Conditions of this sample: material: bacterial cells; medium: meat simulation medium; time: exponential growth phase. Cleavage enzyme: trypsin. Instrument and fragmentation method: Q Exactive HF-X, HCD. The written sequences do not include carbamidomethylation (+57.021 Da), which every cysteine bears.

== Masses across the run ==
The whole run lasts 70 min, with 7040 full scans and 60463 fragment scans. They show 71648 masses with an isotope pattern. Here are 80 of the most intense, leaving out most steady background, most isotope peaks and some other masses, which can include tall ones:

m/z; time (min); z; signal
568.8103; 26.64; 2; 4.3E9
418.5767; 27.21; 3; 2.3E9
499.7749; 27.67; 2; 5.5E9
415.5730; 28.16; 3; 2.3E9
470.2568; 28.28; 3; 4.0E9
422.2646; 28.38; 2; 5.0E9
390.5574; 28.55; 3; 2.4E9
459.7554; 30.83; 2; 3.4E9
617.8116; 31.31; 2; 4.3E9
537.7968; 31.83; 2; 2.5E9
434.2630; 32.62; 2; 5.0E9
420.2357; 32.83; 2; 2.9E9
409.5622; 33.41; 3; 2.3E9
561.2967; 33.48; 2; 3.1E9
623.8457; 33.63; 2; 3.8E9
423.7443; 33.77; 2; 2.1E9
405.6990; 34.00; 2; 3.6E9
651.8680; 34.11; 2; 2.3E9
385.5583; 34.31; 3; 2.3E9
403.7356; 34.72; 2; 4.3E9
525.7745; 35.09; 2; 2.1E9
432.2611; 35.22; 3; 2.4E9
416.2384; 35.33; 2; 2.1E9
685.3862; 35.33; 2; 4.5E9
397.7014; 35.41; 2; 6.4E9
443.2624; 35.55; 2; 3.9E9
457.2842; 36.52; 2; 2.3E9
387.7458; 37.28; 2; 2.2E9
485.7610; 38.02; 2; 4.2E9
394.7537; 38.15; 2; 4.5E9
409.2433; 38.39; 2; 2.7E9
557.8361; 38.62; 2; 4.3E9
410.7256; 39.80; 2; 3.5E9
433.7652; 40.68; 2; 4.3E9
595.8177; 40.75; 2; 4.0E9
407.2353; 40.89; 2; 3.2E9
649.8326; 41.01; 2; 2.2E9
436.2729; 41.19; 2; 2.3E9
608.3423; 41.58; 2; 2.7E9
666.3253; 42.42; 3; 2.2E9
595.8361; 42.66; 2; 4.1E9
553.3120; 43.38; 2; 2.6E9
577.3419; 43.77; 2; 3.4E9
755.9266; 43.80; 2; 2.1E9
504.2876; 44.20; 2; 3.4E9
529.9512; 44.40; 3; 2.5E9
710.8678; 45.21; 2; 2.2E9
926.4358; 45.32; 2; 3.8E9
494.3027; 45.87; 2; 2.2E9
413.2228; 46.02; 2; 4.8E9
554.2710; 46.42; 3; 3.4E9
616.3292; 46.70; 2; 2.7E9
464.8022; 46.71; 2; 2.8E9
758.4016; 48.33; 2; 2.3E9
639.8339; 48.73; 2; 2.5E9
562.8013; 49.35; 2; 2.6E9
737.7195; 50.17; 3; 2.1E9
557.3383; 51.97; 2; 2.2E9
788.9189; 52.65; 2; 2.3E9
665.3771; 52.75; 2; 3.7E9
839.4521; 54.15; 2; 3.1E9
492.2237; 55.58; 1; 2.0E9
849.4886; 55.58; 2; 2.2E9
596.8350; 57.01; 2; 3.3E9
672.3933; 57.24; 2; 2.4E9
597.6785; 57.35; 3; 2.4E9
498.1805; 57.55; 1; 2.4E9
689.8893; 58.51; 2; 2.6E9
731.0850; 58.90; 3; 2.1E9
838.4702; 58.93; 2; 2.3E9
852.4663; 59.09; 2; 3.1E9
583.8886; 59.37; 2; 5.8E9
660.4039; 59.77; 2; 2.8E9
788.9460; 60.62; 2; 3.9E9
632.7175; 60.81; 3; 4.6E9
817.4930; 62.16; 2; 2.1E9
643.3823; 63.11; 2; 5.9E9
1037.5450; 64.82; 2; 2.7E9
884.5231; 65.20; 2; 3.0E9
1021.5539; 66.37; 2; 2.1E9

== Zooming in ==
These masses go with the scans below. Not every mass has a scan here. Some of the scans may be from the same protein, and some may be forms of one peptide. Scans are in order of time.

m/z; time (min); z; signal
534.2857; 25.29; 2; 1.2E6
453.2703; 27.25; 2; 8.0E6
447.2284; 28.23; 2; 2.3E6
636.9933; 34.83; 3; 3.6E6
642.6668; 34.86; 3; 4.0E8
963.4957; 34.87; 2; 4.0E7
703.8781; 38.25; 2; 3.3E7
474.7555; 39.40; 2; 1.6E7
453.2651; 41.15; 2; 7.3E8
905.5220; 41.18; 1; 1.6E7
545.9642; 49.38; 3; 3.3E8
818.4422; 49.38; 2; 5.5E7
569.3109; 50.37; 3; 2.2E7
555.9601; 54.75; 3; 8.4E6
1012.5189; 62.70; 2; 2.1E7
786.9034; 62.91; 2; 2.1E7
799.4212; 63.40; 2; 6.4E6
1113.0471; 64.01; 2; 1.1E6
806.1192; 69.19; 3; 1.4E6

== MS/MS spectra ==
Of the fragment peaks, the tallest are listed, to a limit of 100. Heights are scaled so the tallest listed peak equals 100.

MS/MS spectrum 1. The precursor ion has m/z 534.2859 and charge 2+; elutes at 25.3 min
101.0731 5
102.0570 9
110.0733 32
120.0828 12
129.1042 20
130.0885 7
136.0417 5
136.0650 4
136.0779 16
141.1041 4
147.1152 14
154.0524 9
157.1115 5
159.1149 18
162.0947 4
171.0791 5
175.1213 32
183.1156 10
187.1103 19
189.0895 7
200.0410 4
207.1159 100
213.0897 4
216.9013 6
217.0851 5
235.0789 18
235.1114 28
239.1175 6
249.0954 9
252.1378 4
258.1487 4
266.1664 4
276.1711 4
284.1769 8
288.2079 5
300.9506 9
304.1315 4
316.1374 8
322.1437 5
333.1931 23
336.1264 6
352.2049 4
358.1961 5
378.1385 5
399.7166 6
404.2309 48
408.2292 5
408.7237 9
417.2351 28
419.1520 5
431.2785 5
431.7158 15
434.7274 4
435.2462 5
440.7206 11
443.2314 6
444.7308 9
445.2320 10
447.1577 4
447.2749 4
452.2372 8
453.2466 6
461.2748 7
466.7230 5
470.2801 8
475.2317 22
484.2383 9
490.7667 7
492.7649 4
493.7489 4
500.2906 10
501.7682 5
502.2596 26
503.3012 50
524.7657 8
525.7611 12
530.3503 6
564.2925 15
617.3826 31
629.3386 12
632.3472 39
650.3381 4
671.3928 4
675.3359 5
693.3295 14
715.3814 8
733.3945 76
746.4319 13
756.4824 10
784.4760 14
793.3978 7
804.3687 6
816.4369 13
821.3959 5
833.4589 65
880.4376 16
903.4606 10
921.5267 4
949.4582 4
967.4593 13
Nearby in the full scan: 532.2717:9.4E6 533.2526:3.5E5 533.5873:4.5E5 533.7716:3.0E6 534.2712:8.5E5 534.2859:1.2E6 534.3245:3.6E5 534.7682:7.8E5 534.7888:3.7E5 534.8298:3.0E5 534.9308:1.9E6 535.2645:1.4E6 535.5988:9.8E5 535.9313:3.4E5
Best hit: SFSESVQKR
Est. probability: 0.99
Assigned peaks: 101.0731 is imm Q | 102.0570 is imm E | 120.0828 is imm F | 157.1115 is y1-H2O | 175.1213 is y1 | 207.1159 is a2 | 235.1114 is b2 | 304.1315 is b3-H2O | 322.1437 is b3 | 408.2292 is y7-H2O++ | 408.7237 is y7-NH3++ | 417.2351 is y7++ | 431.2785 is y3 | 490.7667 is y8++ | 530.3503 is y4 | 617.3826 is y5 | 746.4319 is y6 | 816.4369 is y7-NH3 | 833.4589 is y7
Probably co-isolated: VSM[+15.9949]TEVAGTR [z=2] - 187.1103 is b2 | 276.1711 is y2 | 333.1931 is y3 | 404.2309 is y4 | 503.3012 is y5 | 632.3472 is y6 | 733.3945 is y7 | 880.4376 is y8 | 967.4593 is y9

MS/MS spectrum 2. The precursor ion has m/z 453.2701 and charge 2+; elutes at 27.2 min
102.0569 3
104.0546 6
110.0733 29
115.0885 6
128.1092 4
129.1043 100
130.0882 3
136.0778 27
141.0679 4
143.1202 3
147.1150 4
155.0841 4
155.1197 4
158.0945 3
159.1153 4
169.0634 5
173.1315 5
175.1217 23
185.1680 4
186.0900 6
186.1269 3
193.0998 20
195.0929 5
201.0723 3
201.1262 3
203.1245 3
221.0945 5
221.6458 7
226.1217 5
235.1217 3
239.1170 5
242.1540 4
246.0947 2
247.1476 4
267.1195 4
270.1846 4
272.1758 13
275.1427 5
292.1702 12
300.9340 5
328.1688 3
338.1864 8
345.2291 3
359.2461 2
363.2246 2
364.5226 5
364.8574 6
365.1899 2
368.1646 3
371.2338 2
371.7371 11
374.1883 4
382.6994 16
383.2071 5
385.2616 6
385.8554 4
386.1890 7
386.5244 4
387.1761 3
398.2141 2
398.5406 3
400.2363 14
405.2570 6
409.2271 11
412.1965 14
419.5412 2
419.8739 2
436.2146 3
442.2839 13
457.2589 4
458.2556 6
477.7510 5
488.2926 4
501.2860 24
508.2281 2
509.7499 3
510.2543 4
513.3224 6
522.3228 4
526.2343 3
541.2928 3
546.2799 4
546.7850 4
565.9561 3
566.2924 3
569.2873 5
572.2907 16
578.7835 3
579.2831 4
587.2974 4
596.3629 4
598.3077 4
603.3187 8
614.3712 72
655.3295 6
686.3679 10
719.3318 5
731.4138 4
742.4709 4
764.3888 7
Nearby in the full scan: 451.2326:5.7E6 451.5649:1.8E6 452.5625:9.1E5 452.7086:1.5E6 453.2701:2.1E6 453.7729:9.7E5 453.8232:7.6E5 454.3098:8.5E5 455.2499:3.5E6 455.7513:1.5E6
Best hit: YKLTPQR
Est. probability: 0.98
Assigned peaks: 136.0778 is imm Y | 158.0945 is y1-NH3 | 175.1217 is y1 | 275.1427 is b2-NH3 | 292.1702 is b2 | 363.2246 is y6-NH3++ | 371.7371 is y6++ | 383.2071 is y3-NH3 | 400.2363 is y3 | 405.2570 is b3 | 488.2926 is b4-H2O | 501.2860 is y4 | 596.3629 is y5-H2O | 614.3712 is y5 | 731.4138 is b6 | 742.4709 is y6

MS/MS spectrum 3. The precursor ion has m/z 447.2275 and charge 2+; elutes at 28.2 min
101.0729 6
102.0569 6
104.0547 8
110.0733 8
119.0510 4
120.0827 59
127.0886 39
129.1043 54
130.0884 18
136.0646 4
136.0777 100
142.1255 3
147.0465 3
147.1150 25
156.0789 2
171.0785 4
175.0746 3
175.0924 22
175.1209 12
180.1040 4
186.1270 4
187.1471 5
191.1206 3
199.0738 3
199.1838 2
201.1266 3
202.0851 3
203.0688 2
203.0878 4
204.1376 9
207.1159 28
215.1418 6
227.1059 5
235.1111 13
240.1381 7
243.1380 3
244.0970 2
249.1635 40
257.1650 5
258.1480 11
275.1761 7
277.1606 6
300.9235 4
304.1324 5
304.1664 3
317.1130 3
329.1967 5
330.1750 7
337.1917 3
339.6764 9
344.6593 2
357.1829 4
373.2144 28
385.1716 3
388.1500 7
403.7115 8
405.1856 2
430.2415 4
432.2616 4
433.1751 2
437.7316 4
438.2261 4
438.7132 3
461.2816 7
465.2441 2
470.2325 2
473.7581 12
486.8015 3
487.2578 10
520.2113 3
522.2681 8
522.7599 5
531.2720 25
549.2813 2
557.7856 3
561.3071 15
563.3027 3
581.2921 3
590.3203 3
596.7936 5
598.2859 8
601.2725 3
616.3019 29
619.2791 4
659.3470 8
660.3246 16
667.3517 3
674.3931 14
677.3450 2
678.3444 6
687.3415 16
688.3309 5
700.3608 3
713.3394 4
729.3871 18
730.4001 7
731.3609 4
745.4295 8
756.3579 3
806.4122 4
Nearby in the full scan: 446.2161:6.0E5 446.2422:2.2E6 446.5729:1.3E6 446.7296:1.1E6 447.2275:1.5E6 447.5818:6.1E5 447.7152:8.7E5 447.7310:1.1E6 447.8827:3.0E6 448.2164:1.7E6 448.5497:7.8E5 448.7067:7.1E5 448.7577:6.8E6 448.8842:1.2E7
Against scan 1, the neutral mass is about 174.12 Da lighter. Shared peaks include scan 1's b2. Shifted by that mass, divided by the ion's charge: that scan's y7 to 659.3470 (y6 here), y7++ to 330.1750 (y6++ here), y8++ to 403.7115 (y7++ here).
Best hit: SFS[-18.0106]ESVQK
Est. probability: 0.85
Could also be: SFSE[-18.0106]SVQK (0.05)
Assigned peaks for the first candidate: 101.0729 is imm Q | 102.0569 is imm E | 120.0827 is imm F | 129.1043 is y1-H2O | 130.0884 is y1-NH3 | 147.1150 is y1 | 207.1159 is a2 | 235.1111 is b2 | 257.1650 is y2-H2O | 258.1480 is y2-NH3 | 275.1761 is y2 | 304.1324 is b3 | 330.1750 is y6++ | 403.7115 is y7++ | 433.1751 is b4 | 438.2261 is precursor-H2O++ | 438.7132 is precursor-NH3++ | 461.2816 is y4 | 520.2113 is b5 | 590.3203 is y5 | 601.2725 is b6-H2O | 619.2791 is b6 | 659.3470 is y6 | 806.4122 is y7

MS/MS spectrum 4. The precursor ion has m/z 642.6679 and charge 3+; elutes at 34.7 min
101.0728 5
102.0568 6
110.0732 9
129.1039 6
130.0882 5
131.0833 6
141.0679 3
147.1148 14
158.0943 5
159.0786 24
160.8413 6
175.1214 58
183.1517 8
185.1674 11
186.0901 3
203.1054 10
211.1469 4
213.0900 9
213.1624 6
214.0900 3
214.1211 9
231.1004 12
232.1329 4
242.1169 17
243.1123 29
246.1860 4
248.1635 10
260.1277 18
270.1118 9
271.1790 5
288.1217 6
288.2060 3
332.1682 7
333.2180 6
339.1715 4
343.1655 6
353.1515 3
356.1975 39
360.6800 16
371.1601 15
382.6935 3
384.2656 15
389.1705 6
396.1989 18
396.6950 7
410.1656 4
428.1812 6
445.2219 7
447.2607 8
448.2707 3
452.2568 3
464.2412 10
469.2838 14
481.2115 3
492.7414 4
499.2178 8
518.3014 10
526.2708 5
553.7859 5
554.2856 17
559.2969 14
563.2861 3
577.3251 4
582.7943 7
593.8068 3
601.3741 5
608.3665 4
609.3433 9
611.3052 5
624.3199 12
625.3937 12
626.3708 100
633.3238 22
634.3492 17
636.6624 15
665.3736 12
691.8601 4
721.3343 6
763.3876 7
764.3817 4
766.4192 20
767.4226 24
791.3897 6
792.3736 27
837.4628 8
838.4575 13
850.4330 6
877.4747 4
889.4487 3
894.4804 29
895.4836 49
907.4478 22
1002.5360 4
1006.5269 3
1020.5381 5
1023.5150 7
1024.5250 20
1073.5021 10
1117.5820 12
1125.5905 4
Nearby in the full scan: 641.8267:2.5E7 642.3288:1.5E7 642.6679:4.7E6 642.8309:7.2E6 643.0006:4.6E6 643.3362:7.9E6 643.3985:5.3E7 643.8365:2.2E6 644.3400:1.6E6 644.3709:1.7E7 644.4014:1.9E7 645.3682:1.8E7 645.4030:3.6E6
Best hit: QGTSAVHGAPLGSEGISETK
Est. probability: 0.99
Assigned peaks: 101.0728 is a1 | 102.0568 is imm E | 110.0732 is imm H | 129.1039 is y1-H2O | 130.0882 is y1-NH3 | 147.1148 is y1 | 158.0943 is a2 | 186.0901 is b2 | 248.1635 is y2 | 270.1118 is b3-NH3 | 332.1682 is b7-H2O++ | 360.6800 is b8-H2O++ | 396.1989 is b9-H2O++ | 396.6950 is b9-NH3++ | 428.1812 is b5-NH3 | 445.2219 is y9-H2O++ | 464.2412 is y4 | 526.2708 is b6-H2O | 559.2969 is y11++ | 577.3251 is y5 | 634.3492 is y6 | 636.6624 is precursor-H2O+++ | 691.8601 is y14++ | 721.3343 is b8-NH3 | 763.3876 is y7 | 791.3897 is b9-H2O | 792.3736 is b9-NH3 | 850.4330 is y8 | 907.4478 is y9 | 1020.5381 is y10 | 1117.5820 is y11
Probably co-isolated: TGTEGATFANSVK [z=2] - 159.0786 is b2 | 246.1860 is y2 | 260.1277 is b3 | 333.2180 is y3 | 389.1705 is b4 | 447.2607 is y4 | 518.3014 is y5 | 665.3736 is y6 | 766.4192 is y7 | 837.4628 is y8 | 894.4804 is y9

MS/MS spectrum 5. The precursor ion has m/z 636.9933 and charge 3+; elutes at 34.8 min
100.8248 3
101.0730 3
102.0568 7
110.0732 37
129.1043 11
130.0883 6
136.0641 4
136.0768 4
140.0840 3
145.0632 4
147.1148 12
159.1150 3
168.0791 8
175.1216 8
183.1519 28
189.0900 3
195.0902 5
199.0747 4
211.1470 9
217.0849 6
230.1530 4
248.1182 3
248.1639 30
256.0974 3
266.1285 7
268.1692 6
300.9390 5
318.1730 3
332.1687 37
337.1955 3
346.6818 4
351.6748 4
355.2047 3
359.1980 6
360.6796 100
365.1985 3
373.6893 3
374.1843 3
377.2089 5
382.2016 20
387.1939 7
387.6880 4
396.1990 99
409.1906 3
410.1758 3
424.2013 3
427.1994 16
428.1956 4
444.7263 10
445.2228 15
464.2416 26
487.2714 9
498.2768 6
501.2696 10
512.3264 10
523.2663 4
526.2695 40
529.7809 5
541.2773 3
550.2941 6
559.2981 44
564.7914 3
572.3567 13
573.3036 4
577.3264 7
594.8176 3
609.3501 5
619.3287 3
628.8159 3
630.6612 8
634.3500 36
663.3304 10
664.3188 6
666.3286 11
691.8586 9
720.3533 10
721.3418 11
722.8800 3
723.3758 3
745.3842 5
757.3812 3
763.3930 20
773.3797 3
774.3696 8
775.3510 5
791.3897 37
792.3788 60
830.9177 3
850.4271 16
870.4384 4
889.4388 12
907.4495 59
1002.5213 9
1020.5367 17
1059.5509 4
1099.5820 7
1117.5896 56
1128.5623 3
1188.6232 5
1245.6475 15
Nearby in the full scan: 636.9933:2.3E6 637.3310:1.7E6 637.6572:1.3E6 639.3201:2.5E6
Compared with scan 4, this peptide measures about 17.02 Da lighter. Shared peaks include scan 4's y6, y7, y8, y9, y10, y11, y11++ and y14++.
Best hit: [-17.0265]-QGTSAVHGAPLGSEGISETK
Est. probability: 0.99
Assigned peaks: 101.0730 is imm Q | 102.0568 is imm E | 110.0732 is imm H | 129.1043 is y1-H2O | 130.0883 is y1-NH3 | 145.0632 is GS internal | 147.1148 is y1 | 183.1519 is PL-CO internal | 189.0900 is TS internal | 195.0902 is HG internal | 199.0747 is SE-H2O internal | 211.1470 is PL internal | 217.0849 is SE internal | 230.1530 is y2-H2O | 248.1639 is y2 | 266.1285 is HGA internal | 268.1692 is PLG internal | 355.2047 is PLGS internal | 359.1980 is y3-H2O | 365.1985 is AVHG internal | 373.6893 is y7-NH3++ | 377.2089 is y3 | 382.2016 is y7++ | 387.1939 is LGSE internal | 387.6880 is b9-H2O++ | 410.1758 is b5-H2O | 445.2228 is y9-H2O++ | 464.2416 is y4 | 550.2941 is y11-H2O++ | 559.2981 is y11++ | 577.3264 is y5 | 594.8176 is y12++ | 634.3500 is y6 | 664.3188 is b7 | 691.8586 is y14++ | 721.3418 is b8 | 745.3842 is y7-H2O | 763.3930 is y7 | 774.3696 is b9-H2O | 775.3510 is b9-NH3 | 792.3788 is b9 | 850.4271 is y8 | 889.4388 is y9-H2O | 907.4495 is y9 | 1002.5213 is y10-H2O | 1020.5367 is y10 | 1099.5820 is y11-H2O | 1117.5896 is y11 | 1128.5623 is b13-H2O | 1188.6232 is y12 | 1245.6475 is y13

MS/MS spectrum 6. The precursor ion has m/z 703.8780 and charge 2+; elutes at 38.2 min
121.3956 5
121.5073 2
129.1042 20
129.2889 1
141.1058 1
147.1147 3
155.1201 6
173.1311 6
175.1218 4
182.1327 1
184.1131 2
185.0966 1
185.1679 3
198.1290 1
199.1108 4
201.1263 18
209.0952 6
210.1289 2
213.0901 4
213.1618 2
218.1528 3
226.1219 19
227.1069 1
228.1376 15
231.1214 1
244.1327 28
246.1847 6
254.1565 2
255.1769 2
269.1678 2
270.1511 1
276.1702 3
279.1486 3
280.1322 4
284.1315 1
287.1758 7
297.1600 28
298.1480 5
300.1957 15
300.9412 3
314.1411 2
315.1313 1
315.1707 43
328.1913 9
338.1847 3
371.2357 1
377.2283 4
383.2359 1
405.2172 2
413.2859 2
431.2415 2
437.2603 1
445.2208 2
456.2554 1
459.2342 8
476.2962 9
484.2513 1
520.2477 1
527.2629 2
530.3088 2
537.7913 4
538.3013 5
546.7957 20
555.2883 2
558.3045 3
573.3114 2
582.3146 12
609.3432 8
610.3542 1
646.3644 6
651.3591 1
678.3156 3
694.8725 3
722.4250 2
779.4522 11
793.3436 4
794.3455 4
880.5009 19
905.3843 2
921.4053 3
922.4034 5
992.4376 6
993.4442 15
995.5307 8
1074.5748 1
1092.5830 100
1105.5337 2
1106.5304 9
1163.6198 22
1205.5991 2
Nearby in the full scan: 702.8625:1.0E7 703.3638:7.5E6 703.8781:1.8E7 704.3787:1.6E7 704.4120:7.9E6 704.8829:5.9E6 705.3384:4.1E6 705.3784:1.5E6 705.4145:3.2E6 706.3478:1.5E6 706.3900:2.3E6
Best hit: DKAPDTGLATVYR
Est. probability: 0.99
Assigned peaks: 175.1218 is y1 | 185.0966 is PD-CO internal | 213.0901 is PD internal | 226.1219 is b2-H2O | 227.1069 is b2-NH3 | 244.1327 is b2 | 287.1758 is a3 | 297.1600 is b3-H2O | 314.1411 is PDT internal | 315.1707 is b3 | 338.1847 is y2 | 437.2603 is y3 | 537.7913 is y10-H2O++ | 538.3013 is y4 | 546.7957 is y10++ | 555.2883 is PDTGLA internal | 573.3114 is y11-H2O++ | 582.3146 is y11++ | 609.3432 is y5 | 646.3644 is y12++ | 694.8725 is precursor-H2O++ | 722.4250 is y6 | 779.4522 is y7 | 880.5009 is y8 | 995.5307 is y9 | 1074.5748 is y10-H2O | 1092.5830 is y10 | 1163.6198 is y11
Probably co-isolated: SLVIAQDSADETR [z=2] - 201.1263 is b2 | 276.1702 is y2 | 300.1957 is b3 | 405.2172 is y3 | 678.3156 is y6 | 793.3436 is y7 | 921.4053 is y8 | 992.4376 is y9 | 1105.5337 is y10

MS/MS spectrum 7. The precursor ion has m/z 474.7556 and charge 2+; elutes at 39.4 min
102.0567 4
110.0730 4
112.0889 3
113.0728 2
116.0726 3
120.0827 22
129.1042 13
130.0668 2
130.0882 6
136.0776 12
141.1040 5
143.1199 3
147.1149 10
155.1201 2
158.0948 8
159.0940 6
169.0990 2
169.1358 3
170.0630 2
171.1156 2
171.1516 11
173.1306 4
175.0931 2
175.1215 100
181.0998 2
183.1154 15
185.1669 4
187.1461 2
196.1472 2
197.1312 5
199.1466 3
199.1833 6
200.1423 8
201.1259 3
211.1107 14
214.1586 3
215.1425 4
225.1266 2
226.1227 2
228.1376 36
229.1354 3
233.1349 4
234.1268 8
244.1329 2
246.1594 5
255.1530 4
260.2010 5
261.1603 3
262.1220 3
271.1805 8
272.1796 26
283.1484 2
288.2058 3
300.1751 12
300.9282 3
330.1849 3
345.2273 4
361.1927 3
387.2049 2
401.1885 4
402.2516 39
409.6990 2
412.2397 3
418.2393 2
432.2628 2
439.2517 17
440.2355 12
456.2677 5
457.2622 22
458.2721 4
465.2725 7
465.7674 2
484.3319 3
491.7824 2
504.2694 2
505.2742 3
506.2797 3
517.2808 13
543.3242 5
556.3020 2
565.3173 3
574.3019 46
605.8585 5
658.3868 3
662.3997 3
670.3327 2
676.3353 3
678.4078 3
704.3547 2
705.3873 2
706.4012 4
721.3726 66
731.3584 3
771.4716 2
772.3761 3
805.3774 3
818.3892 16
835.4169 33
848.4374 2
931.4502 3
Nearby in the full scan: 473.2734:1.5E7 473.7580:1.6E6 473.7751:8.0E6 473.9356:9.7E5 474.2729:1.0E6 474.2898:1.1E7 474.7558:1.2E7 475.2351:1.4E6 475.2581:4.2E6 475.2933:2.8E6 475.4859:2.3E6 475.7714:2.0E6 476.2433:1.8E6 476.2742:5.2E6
Best hit: INFGDGVAR
Est. probability: 0.99
Assigned peaks: 112.0889 is imm R-NH3 | 120.0827 is imm F | 143.1199 is VA-CO internal | 158.0948 is y1-NH3 | 171.1156 is VA internal | 175.1215 is y1 | 200.1423 is a2 | 211.1107 is b2-NH3 | 228.1376 is b2 | 229.1354 is y2-NH3 | 234.1268 is NF-CO internal | 246.1594 is y2 | 262.1220 is NF internal | 345.2273 is y3 | 361.1927 is y7++ | 402.2516 is y4 | 409.6990 is y8-NH3++ | 517.2808 is y5 | 574.3019 is y6 | 721.3726 is y7 | 818.3892 is y8-NH3 | 835.4169 is y8

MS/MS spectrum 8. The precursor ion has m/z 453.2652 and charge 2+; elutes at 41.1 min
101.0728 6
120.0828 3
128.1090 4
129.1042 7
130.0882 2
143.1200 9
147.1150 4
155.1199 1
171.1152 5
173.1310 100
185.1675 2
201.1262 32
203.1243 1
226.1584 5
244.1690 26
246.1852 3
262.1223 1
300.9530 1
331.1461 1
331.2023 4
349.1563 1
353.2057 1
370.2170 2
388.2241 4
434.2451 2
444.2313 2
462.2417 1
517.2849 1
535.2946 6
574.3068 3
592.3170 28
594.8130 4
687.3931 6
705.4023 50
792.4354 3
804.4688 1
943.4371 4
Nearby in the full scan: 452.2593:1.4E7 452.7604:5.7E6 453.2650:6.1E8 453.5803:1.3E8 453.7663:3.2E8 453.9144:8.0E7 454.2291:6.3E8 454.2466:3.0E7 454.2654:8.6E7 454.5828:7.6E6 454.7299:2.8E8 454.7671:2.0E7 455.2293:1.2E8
Best hit: TVIGFGSPK
Est. probability: 0.99
Assigned peaks: 120.0828 is imm F | 129.1042 is y1-H2O | 130.0882 is y1-NH3 | 143.1200 is IG-CO internal | 147.1150 is y1 | 171.1152 is IG internal | 173.1310 is a2 | 201.1262 is b2 | 226.1584 is y2-H2O | 244.1690 is y2 | 262.1223 is GFG internal | 331.2023 is y3 | 349.1563 is GFGS internal | 353.2057 is y7++ | 370.2170 is y4-H2O | 388.2241 is y4 | 517.2849 is y5-H2O | 535.2946 is y5 | 574.3068 is y6-H2O | 592.3170 is y6 | 687.3931 is y7-H2O | 705.4023 is y7 | 804.4688 is y8

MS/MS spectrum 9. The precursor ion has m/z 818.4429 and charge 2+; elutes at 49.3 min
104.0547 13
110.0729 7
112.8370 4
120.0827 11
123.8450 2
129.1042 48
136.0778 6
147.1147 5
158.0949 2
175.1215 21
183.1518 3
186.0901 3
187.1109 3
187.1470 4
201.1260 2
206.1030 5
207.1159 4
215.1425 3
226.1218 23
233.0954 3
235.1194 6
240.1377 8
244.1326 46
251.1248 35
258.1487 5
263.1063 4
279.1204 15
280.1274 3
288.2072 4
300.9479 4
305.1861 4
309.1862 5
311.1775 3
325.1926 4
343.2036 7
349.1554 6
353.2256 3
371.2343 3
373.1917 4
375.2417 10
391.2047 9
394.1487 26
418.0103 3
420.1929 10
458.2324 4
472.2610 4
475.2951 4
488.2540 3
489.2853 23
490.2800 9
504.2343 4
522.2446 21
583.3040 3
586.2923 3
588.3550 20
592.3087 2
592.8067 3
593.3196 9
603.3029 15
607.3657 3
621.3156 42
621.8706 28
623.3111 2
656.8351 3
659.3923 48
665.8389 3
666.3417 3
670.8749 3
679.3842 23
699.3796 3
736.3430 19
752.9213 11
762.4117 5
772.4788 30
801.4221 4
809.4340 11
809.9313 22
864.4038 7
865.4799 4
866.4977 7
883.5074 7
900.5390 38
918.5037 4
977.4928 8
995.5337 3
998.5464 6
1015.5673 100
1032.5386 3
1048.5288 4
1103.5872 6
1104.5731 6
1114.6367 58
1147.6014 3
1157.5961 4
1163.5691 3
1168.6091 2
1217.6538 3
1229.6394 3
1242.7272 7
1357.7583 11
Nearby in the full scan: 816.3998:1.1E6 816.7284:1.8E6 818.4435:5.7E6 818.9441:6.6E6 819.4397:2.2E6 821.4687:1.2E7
Best hit: MFDKVDQLAVNSIR
Est. probability: 0.99
Assigned peaks: 104.0547 is imm M | 120.0827 is imm F | 158.0949 is y1-NH3 | 175.1215 is y1 | 201.1260 is SI internal | 244.1326 is DK internal | 251.1248 is a2 | 263.1063 is FD internal | 279.1204 is b2 | 288.2072 is y2 | 343.2036 is DKV internal | 375.2417 is y3 | 391.2047 is FDK internal | 394.1487 is b3 | 458.2324 is DKVD internal | 472.2610 is y4-NH3 | 489.2853 is y4 | 504.2343 is b4-H2O | 522.2446 is b4 | 588.3550 is y5 | 593.3196 is a5 | 603.3029 is b5-H2O | 621.3156 is b5 | 621.8706 is y11++ | 659.3923 is y6 | 665.8389 is b12-H2O++ | 666.3417 is b12-H2O++ 13C | 670.8749 is y12-NH3++ | 679.3842 is y12++ | 736.3430 is b6 | 752.9213 is y13++ | 772.4788 is y7 | 809.4340 is precursor-H2O++ | 809.9313 is precursor-NH3++ | 864.4038 is b7 | 883.5074 is y8-NH3 | 900.5390 is y8 | 977.4928 is b8 | 998.5464 is y9-NH3 | 1015.5673 is y9 | 1048.5288 is b9 | 1114.6367 is y10 | 1147.6014 is b10 | 1242.7272 is y11 | 1357.7583 is y12

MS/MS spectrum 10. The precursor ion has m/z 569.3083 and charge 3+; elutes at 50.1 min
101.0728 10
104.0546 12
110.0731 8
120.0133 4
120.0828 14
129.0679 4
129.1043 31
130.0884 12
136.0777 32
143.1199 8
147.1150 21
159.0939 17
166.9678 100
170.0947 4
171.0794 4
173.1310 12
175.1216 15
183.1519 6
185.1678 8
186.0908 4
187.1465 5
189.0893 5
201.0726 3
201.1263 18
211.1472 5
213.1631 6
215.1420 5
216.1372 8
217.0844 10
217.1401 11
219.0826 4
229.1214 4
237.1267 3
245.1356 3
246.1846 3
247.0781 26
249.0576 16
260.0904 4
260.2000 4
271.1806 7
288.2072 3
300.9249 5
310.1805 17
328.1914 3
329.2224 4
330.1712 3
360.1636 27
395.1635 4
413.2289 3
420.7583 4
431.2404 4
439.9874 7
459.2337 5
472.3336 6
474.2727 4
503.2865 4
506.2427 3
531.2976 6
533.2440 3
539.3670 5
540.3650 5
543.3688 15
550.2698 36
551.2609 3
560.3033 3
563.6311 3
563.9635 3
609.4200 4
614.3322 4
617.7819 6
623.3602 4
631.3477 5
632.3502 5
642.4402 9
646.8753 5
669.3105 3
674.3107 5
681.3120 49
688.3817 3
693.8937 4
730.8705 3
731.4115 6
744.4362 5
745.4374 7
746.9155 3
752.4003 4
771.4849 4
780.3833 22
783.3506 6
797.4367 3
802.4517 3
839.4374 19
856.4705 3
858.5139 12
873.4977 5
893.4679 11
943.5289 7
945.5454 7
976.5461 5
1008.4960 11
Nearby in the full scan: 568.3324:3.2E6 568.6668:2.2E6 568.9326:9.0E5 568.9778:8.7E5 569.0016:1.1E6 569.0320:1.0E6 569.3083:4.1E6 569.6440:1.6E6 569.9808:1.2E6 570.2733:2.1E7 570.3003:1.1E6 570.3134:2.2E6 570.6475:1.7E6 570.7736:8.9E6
Best hit: RFDSYNWQHLLVK
Est. probability: 0.99
Assigned peaks: 101.0728 is imm Q | 110.0731 is imm H | 120.0828 is imm F | 129.1043 is y1-H2O | 130.0884 is y1-NH3 | 136.0777 is imm Y | 147.1150 is y1 | 159.0939 is imm W | 246.1846 is y2 | 506.2427 is b4 | 563.6311 is precursor-NH3+++ | 563.9635 is precursor-NH3+++ 13C | 609.4200 is y5 | 617.7819 is b9++ | 669.3105 is b5 | 674.3107 is b10++ | 730.8705 is b11++ | 783.3506 is b6
Probably co-isolated: MDLVMPYDR [z=2] - 175.1216 is y1 | 247.0781 is b2 | 360.1636 is b3 | 459.2337 is b4 | 550.2698 is y4 | 681.3120 is y5 | 780.3833 is y6 | 893.4679 is y7 | 1008.4960 is y8

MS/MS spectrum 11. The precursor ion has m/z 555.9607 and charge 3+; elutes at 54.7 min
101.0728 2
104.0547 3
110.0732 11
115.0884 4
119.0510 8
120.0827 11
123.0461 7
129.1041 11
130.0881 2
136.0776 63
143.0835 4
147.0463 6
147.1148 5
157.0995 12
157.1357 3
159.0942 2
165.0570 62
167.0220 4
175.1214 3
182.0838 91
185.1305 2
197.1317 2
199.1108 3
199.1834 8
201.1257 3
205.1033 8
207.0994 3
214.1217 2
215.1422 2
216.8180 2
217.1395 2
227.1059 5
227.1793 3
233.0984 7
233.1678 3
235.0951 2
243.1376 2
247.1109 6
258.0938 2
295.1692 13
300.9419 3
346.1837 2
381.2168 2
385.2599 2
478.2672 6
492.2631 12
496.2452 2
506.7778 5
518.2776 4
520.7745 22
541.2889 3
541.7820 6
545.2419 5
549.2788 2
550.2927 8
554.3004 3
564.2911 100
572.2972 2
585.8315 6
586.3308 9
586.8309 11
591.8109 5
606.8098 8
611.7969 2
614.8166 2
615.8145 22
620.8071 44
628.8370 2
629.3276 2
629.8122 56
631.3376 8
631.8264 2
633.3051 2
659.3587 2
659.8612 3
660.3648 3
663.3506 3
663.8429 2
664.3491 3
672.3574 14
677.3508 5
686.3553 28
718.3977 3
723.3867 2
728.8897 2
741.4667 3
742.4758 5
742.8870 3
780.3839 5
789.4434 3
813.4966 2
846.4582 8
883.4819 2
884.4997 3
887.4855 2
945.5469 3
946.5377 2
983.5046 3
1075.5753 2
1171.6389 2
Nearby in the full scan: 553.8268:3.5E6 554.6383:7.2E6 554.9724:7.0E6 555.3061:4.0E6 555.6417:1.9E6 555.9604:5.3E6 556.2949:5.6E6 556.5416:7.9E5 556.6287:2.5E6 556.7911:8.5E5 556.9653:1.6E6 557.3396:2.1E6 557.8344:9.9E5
Best hit: DRFVLSAGHGSMLLY
Est. probability: 0.99
Assigned peaks: 104.0547 is imm M | 110.0732 is imm H | 120.0827 is imm F | 136.0776 is imm Y | 182.0838 is y1 | 199.1834 is LL-CO internal | 201.1257 is LS internal | 227.1793 is LL internal | 295.1692 is y2 | 492.2631 is b9++ | 518.2776 is b4 | 520.7745 is b10++ | 564.2911 is b11++ | 620.8071 is b12-H2O++ | 629.8122 is b12++ | 677.3508 is b13-H2O++ | 686.3553 is b13++ | 718.3977 is b6 | 789.4434 is b7 | 846.4582 is b8

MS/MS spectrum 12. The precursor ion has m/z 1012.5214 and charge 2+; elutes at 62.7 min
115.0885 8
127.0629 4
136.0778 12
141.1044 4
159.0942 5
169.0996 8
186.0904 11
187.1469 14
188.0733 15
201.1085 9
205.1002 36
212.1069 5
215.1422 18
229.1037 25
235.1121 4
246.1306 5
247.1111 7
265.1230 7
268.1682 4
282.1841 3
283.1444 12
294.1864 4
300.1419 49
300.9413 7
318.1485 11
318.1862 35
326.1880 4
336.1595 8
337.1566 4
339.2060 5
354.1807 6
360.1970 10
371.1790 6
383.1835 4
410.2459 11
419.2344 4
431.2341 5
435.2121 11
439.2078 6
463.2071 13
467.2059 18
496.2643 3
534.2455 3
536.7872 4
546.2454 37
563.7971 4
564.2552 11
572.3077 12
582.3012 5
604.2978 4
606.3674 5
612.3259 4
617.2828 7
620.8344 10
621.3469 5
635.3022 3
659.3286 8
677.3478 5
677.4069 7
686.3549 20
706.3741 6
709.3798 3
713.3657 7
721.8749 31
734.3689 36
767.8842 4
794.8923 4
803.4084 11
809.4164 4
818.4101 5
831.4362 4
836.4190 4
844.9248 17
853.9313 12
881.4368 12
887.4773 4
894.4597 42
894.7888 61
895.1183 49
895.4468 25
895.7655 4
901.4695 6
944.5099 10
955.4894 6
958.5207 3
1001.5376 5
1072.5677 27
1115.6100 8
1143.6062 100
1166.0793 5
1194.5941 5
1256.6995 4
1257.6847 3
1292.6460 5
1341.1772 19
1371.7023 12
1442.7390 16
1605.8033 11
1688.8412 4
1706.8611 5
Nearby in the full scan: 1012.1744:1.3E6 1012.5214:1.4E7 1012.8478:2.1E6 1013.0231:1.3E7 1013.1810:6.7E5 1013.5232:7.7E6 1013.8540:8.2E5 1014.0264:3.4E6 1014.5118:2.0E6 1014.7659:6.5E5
Best hit: ANSGHPGLPLGAAPMAYTLW
Est. probability: 0.95
Assigned peaks: 136.0778 is imm Y | 141.1044 is AP-CO internal | 159.0942 is imm W | 169.0996 is AP internal | 186.0904 is b2 | 187.1469 is TL-CO internal | 201.1085 is PM-CO internal | 205.1002 is y1 | 215.1422 is TL internal | 229.1037 is PM internal | 235.1121 is AY internal | 247.1111 is YT-H2O internal | 265.1230 is YT internal | 268.1682 is PGL internal | 300.1419 is APM internal | 318.1485 is AYT-H2O internal | 318.1862 is y2 | 336.1595 is AYT internal | 339.2060 is PLGA internal | 371.1790 is AAPM internal | 410.2459 is PLGAA internal | 419.2344 is y3 | 439.2078 is a5 | 463.2071 is PMAY internal | 467.2059 is b5 | 536.7872 is b12++ | 546.2454 is b6-H2O | 563.7971 is b13-NH3++ | 564.2552 is b6 | 572.3077 is b13++ | 582.3012 is y4 | 612.3259 is b14-NH3++ | 620.8344 is b14++ | 677.3478 is b15-H2O++ | 686.3549 is b15++ | 706.3741 is a8 | 713.3657 is b16-NH3++ | 721.8749 is b16++ | 734.3689 is b8 | 794.8923 is b17-NH3++ | 803.4084 is b17++ | 844.9248 is b18-H2O++ | 853.9313 is b18++ | 881.4368 is y7 | 901.4695 is b19-H2O++ | 944.5099 is b10 | 1001.5376 is b11 | 1072.5677 is b12 | 1115.6100 is a13 | 1143.6062 is b13 | 1371.7023 is b15 | 1442.7390 is b16 | 1605.8033 is b17 | 1688.8412 is b18-H2O | 1706.8611 is b18

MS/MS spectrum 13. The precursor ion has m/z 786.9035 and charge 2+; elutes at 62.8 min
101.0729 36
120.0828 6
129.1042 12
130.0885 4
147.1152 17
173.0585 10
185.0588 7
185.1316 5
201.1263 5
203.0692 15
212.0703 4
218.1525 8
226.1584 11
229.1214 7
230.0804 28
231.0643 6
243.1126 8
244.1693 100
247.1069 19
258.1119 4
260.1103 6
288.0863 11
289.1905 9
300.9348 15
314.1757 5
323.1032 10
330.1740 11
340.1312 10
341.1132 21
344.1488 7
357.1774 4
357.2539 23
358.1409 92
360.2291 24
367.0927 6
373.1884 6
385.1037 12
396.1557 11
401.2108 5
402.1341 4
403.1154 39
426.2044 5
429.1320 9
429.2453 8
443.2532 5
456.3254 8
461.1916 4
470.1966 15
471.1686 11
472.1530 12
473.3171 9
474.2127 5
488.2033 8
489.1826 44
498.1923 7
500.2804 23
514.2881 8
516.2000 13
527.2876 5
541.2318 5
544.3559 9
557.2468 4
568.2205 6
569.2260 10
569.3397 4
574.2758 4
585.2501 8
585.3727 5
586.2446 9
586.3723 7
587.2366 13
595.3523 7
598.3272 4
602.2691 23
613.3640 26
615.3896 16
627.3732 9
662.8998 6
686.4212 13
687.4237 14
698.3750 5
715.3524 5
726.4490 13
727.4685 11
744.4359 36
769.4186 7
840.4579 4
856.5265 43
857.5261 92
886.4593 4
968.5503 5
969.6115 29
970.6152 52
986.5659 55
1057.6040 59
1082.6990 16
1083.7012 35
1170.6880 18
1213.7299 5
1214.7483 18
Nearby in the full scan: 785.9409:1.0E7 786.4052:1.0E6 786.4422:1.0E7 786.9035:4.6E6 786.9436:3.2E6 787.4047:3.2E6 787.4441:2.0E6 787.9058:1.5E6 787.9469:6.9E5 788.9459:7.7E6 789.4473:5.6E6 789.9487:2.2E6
Best hit: DGN[+0.9840]DLAEIEAAIAAAK
Est. probability: 0.99
Assigned peaks: 129.1042 is y1-H2O | 130.0885 is y1-NH3 | 147.1152 is y1 | 173.0585 is b2 | 201.1263 is y2-NH3 | 218.1525 is y2 | 288.0863 is b3 | 289.1905 is y3 | 314.1757 is LAE internal | 344.1488 is N[+0.9840]DL internal | 360.2291 is y4 | 385.1037 is b4-H2O | 403.1154 is b4 | 473.3171 is y5 | 488.2033 is a5 | 498.1923 is b5-H2O | 516.2000 is b5 | 544.3559 is y6 | 569.2260 is b6-H2O | 587.2366 is b6 | 615.3896 is y7 | 744.4359 is y8 | 857.5261 is y9 | 968.5503 is y10-H2O | 986.5659 is y10 | 1057.6040 is y11 | 1170.6880 is y12

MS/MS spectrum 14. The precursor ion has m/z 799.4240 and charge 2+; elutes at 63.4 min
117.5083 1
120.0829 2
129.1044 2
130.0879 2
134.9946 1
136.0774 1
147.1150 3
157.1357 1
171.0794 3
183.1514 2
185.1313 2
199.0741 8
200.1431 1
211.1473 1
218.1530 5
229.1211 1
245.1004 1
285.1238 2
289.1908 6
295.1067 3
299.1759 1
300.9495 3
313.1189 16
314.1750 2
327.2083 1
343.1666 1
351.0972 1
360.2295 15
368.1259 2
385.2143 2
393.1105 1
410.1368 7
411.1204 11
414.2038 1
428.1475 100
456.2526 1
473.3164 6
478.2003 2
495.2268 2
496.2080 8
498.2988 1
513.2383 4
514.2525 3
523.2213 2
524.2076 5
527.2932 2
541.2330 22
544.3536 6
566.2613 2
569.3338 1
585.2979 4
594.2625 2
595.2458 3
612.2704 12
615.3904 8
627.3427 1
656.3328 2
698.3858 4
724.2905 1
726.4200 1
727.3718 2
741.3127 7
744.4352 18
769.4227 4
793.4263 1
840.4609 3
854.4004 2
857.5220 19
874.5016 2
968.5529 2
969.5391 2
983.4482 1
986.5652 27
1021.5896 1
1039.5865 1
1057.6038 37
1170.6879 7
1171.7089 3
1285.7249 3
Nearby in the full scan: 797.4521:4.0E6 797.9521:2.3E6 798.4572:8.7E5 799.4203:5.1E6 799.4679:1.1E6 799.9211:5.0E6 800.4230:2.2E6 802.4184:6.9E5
Compared with scan 13, the neutral mass is about 25.04 Da heavier. The peaks in common include scan 13's y5, y6, y7, y8, y9, y10, y11 and y12. Shifted by that mass: scan 13's b3 to 313.1189, b4 to 428.1475, b5 to 541.2330, b6 to 612.2704.
Best hit: [+26.0157]-DGNDLAEIEAAIAAAK
Est. probability: 0.55
Could also be: none of these (0.45)
Assigned peaks: 129.1044 is y1-H2O | 130.0879 is y1-NH3 | 147.1150 is y1 | 157.1357 is LA-CO internal | 171.0794 is a2 | 185.1313 is LA internal | 199.0741 is b2 | 200.1431 is y2-H2O | 218.1530 is y2 | 229.1211 is DL internal | 285.1238 is a3 | 289.1908 is y3 | 295.1067 is b3-H2O | 313.1189 is b3 | 314.1750 is LAE internal | 327.2083 is AAIA internal | 343.1666 is NDL internal | 360.2295 is y4 | 385.2143 is IEAA internal | 410.1368 is b4-H2O | 411.1204 is b4-NH3 | 414.2038 is NDLA internal | 428.1475 is b4 | 473.3164 is y5 | 513.2383 is a5 | 523.2213 is b5-H2O | 524.2076 is b5-NH3 | 541.2330 is b5 | 544.3536 is y6 | 594.2625 is b6-H2O | 595.2458 is b6-NH3 | 612.2704 is b6 | 615.3904 is y7 | 724.2905 is b7-NH3 | 726.4200 is y8-H2O | 741.3127 is b7 | 744.4352 is y8 | 854.4004 is b8 | 857.5220 is y9 | 968.5529 is y10-H2O | 969.5391 is y10-NH3 | 983.4482 is b9 | 986.5652 is y10 | 1039.5865 is y11-H2O | 1057.6038 is y11 | 1170.6879 is y12 | 1285.7249 is y13

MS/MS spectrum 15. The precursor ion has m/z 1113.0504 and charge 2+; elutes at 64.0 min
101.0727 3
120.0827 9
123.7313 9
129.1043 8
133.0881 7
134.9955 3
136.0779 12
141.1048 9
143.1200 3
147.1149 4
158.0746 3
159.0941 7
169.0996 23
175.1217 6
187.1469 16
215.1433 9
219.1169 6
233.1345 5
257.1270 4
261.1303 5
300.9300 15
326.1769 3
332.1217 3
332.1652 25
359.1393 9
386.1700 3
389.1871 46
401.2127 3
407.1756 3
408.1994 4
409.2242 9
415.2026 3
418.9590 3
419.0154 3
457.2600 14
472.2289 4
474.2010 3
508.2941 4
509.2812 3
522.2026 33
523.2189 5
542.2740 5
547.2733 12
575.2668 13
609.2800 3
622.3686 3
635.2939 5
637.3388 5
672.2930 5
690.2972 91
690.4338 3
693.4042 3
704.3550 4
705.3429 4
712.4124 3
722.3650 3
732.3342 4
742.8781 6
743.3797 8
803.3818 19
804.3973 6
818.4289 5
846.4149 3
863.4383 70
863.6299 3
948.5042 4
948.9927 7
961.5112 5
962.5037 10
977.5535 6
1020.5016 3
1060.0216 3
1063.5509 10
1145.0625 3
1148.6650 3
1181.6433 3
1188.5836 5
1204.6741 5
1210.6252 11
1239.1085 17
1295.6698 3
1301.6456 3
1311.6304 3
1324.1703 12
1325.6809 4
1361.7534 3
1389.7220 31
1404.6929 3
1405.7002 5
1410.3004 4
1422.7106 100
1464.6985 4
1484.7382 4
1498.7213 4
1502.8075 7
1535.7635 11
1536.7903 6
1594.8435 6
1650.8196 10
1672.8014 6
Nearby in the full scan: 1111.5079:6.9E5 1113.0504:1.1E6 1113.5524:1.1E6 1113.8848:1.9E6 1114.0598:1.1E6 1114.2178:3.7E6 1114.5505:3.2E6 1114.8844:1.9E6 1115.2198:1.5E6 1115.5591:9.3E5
Best hit: [+26.0157]-AAYGWDLPDFTVPEEVYAR
Est. probability: 0.90
Assigned peaks: 120.0827 is imm F | 136.0779 is imm Y | 141.1048 is a2 | 159.0941 is imm W | 169.0996 is b2 | 175.1217 is y1 | 326.1769 is DLP internal | 332.1652 is b3 | 359.1393 is GWD internal | 389.1871 is b4 | 407.1756 is YGW internal | 409.2242 is y3 | 415.2026 is WDL internal | 508.2941 is y4 | 522.2026 is YGWD internal | 547.2733 is a5 | 575.2668 is b5 | 637.3388 is y5 | 672.2930 is b6-H2O | 690.2972 is b6 | 803.3818 is b7 | 846.4149 is y7-NH3 | 863.4383 is y7 | 962.5037 is y8 | 1063.5509 is y9 | 1210.6252 is y10 | 1404.6929 is y12-H2O | 1405.7002 is y12-H2O 13C | 1422.7106 is y12 | 1650.8196 is y14

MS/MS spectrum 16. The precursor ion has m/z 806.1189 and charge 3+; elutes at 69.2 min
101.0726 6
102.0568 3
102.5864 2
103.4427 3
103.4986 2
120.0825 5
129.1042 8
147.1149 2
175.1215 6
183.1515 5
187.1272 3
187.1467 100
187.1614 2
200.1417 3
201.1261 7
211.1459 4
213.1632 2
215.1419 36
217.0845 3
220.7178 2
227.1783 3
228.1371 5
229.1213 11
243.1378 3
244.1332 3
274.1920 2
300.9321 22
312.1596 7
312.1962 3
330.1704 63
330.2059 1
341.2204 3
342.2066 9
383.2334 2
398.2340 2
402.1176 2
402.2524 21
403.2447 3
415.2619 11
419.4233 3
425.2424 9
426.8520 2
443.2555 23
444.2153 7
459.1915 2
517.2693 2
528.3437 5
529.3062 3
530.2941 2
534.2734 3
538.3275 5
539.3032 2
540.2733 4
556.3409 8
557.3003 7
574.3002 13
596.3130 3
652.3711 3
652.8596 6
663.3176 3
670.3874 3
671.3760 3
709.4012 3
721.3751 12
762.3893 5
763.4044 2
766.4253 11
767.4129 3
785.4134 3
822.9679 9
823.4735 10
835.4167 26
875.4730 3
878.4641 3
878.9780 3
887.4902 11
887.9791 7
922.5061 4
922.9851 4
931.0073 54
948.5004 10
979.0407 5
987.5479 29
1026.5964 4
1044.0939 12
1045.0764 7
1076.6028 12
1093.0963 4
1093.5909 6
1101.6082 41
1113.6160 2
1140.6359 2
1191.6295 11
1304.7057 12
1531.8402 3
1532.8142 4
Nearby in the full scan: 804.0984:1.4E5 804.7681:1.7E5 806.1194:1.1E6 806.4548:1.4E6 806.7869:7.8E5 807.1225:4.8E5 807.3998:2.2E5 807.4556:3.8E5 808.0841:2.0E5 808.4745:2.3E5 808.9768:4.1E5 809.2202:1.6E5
Compared with scan 7, this peptide measures about 1467.84 Da heavier. Shared peaks include scan 7's y1, y4, y6, y7 and y8.
Best hit: TLDLLSELNILDKINFGDGVAR
Est. probability: 0.99
Assigned peaks: 102.0568 is imm E | 120.0825 is imm F | 175.1215 is y1 | 187.1467 is a2 | 200.1417 is LN-CO internal | 201.1261 is LS internal | 215.1419 is b2 | 217.0845 is SE internal | 227.1783 is LL internal | 228.1371 is LN internal | 229.1213 is LD internal | 243.1378 is EL internal | 244.1332 is DK internal | 312.1596 is b3-H2O | 330.1704 is b3 | 341.2204 is LNI internal | 342.2066 is LDL internal | 402.2524 is y4 | 415.2619 is a4 | 425.2424 is b4-H2O | 443.2555 is b4 | 444.2153 is SELN internal | 528.3437 is a5 | 530.2941 is y10-NH3++ | 538.3275 is b5-H2O | 556.3409 is b5 | 574.3002 is y6 | 596.3130 is y11++ | 652.8596 is y12++ | 709.4012 is y13++ | 721.3751 is y7 | 766.4253 is y14++ | 822.9679 is y15++ | 823.4735 is y15++ 13C | 835.4167 is y8 | 878.9780 is y16-NH3++ | 887.4902 is y16++ | 931.0073 is y17++ | 948.5004 is y9 | 979.0407 is y18-NH3++ | 987.5479 is y18++ | 1044.0939 is y19++ | 1076.6028 is y10 | 1093.0963 is y20-NH3++ | 1093.5909 is y20-NH3++ 13C | 1101.6082 is y20++ | 1191.6295 is y11 | 1304.7057 is y12 | 1531.8402 is y14

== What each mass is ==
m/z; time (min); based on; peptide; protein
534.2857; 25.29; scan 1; SFSESVQKR; tkt
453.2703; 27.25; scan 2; YKLTPQR; fur
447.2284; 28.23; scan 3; SFS[-18.0106]ESVQK (site uncertain); tkt
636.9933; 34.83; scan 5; [-17.0265]-QGTSAVHGAPLGSEGISETK; tkt
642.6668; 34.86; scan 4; QGTSAVHGAPLGSEGISETK; tkt
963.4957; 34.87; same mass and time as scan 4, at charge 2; QGTSAVHGAPLGSEGISETK; tkt
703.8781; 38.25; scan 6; DKAPDTGLATVYR; fur
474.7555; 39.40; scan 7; INFGDGVAR; fur
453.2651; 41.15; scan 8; TVIGFGSPK; tkt
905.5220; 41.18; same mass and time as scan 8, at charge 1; TVIGFGSPK; tkt
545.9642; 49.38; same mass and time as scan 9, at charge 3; MFDKVDQLAVNSIR; tkt
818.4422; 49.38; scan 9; MFDKVDQLAVNSIR; tkt
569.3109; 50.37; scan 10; RFDSYNWQHLLVK; tkt
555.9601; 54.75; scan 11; DRFVLSAGHGSMLLY; tkt
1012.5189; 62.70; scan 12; ANSGHPGLPLGAAPMAYTLW; tkt
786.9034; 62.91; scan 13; DGN[+0.9840]DLAEIEAAIAAAK; tkt
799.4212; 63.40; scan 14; [+26.0157]-DGNDLAEIEAAIAAAK (uncertain); tkt, if the peptide is right
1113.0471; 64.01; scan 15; [+26.0157]-AAYGWDLPDFTVPEEVYAR; tkt
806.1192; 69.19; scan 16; TLDLLSELNILDKINFGDGVAR; fur

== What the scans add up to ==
- Scans 1, 3, 4, 5, 8, 9, 10, 11, 12, 13 and 15: 10 peptides of Transketolase (tkt, A0A1D2K664). These scans cover residues 1-14, 24-43, 60-74, 198-234 and 247-294 of its 663 residues. Scan 14 may belong here too.
- Scans 2, 6, 7 and 16: 4 peptides of Transcriptional regulator for iron transport and metabolism (fur, A0A1D2LIJ0). These scans cover residues 17-23 and 49-83 of its 147 residues.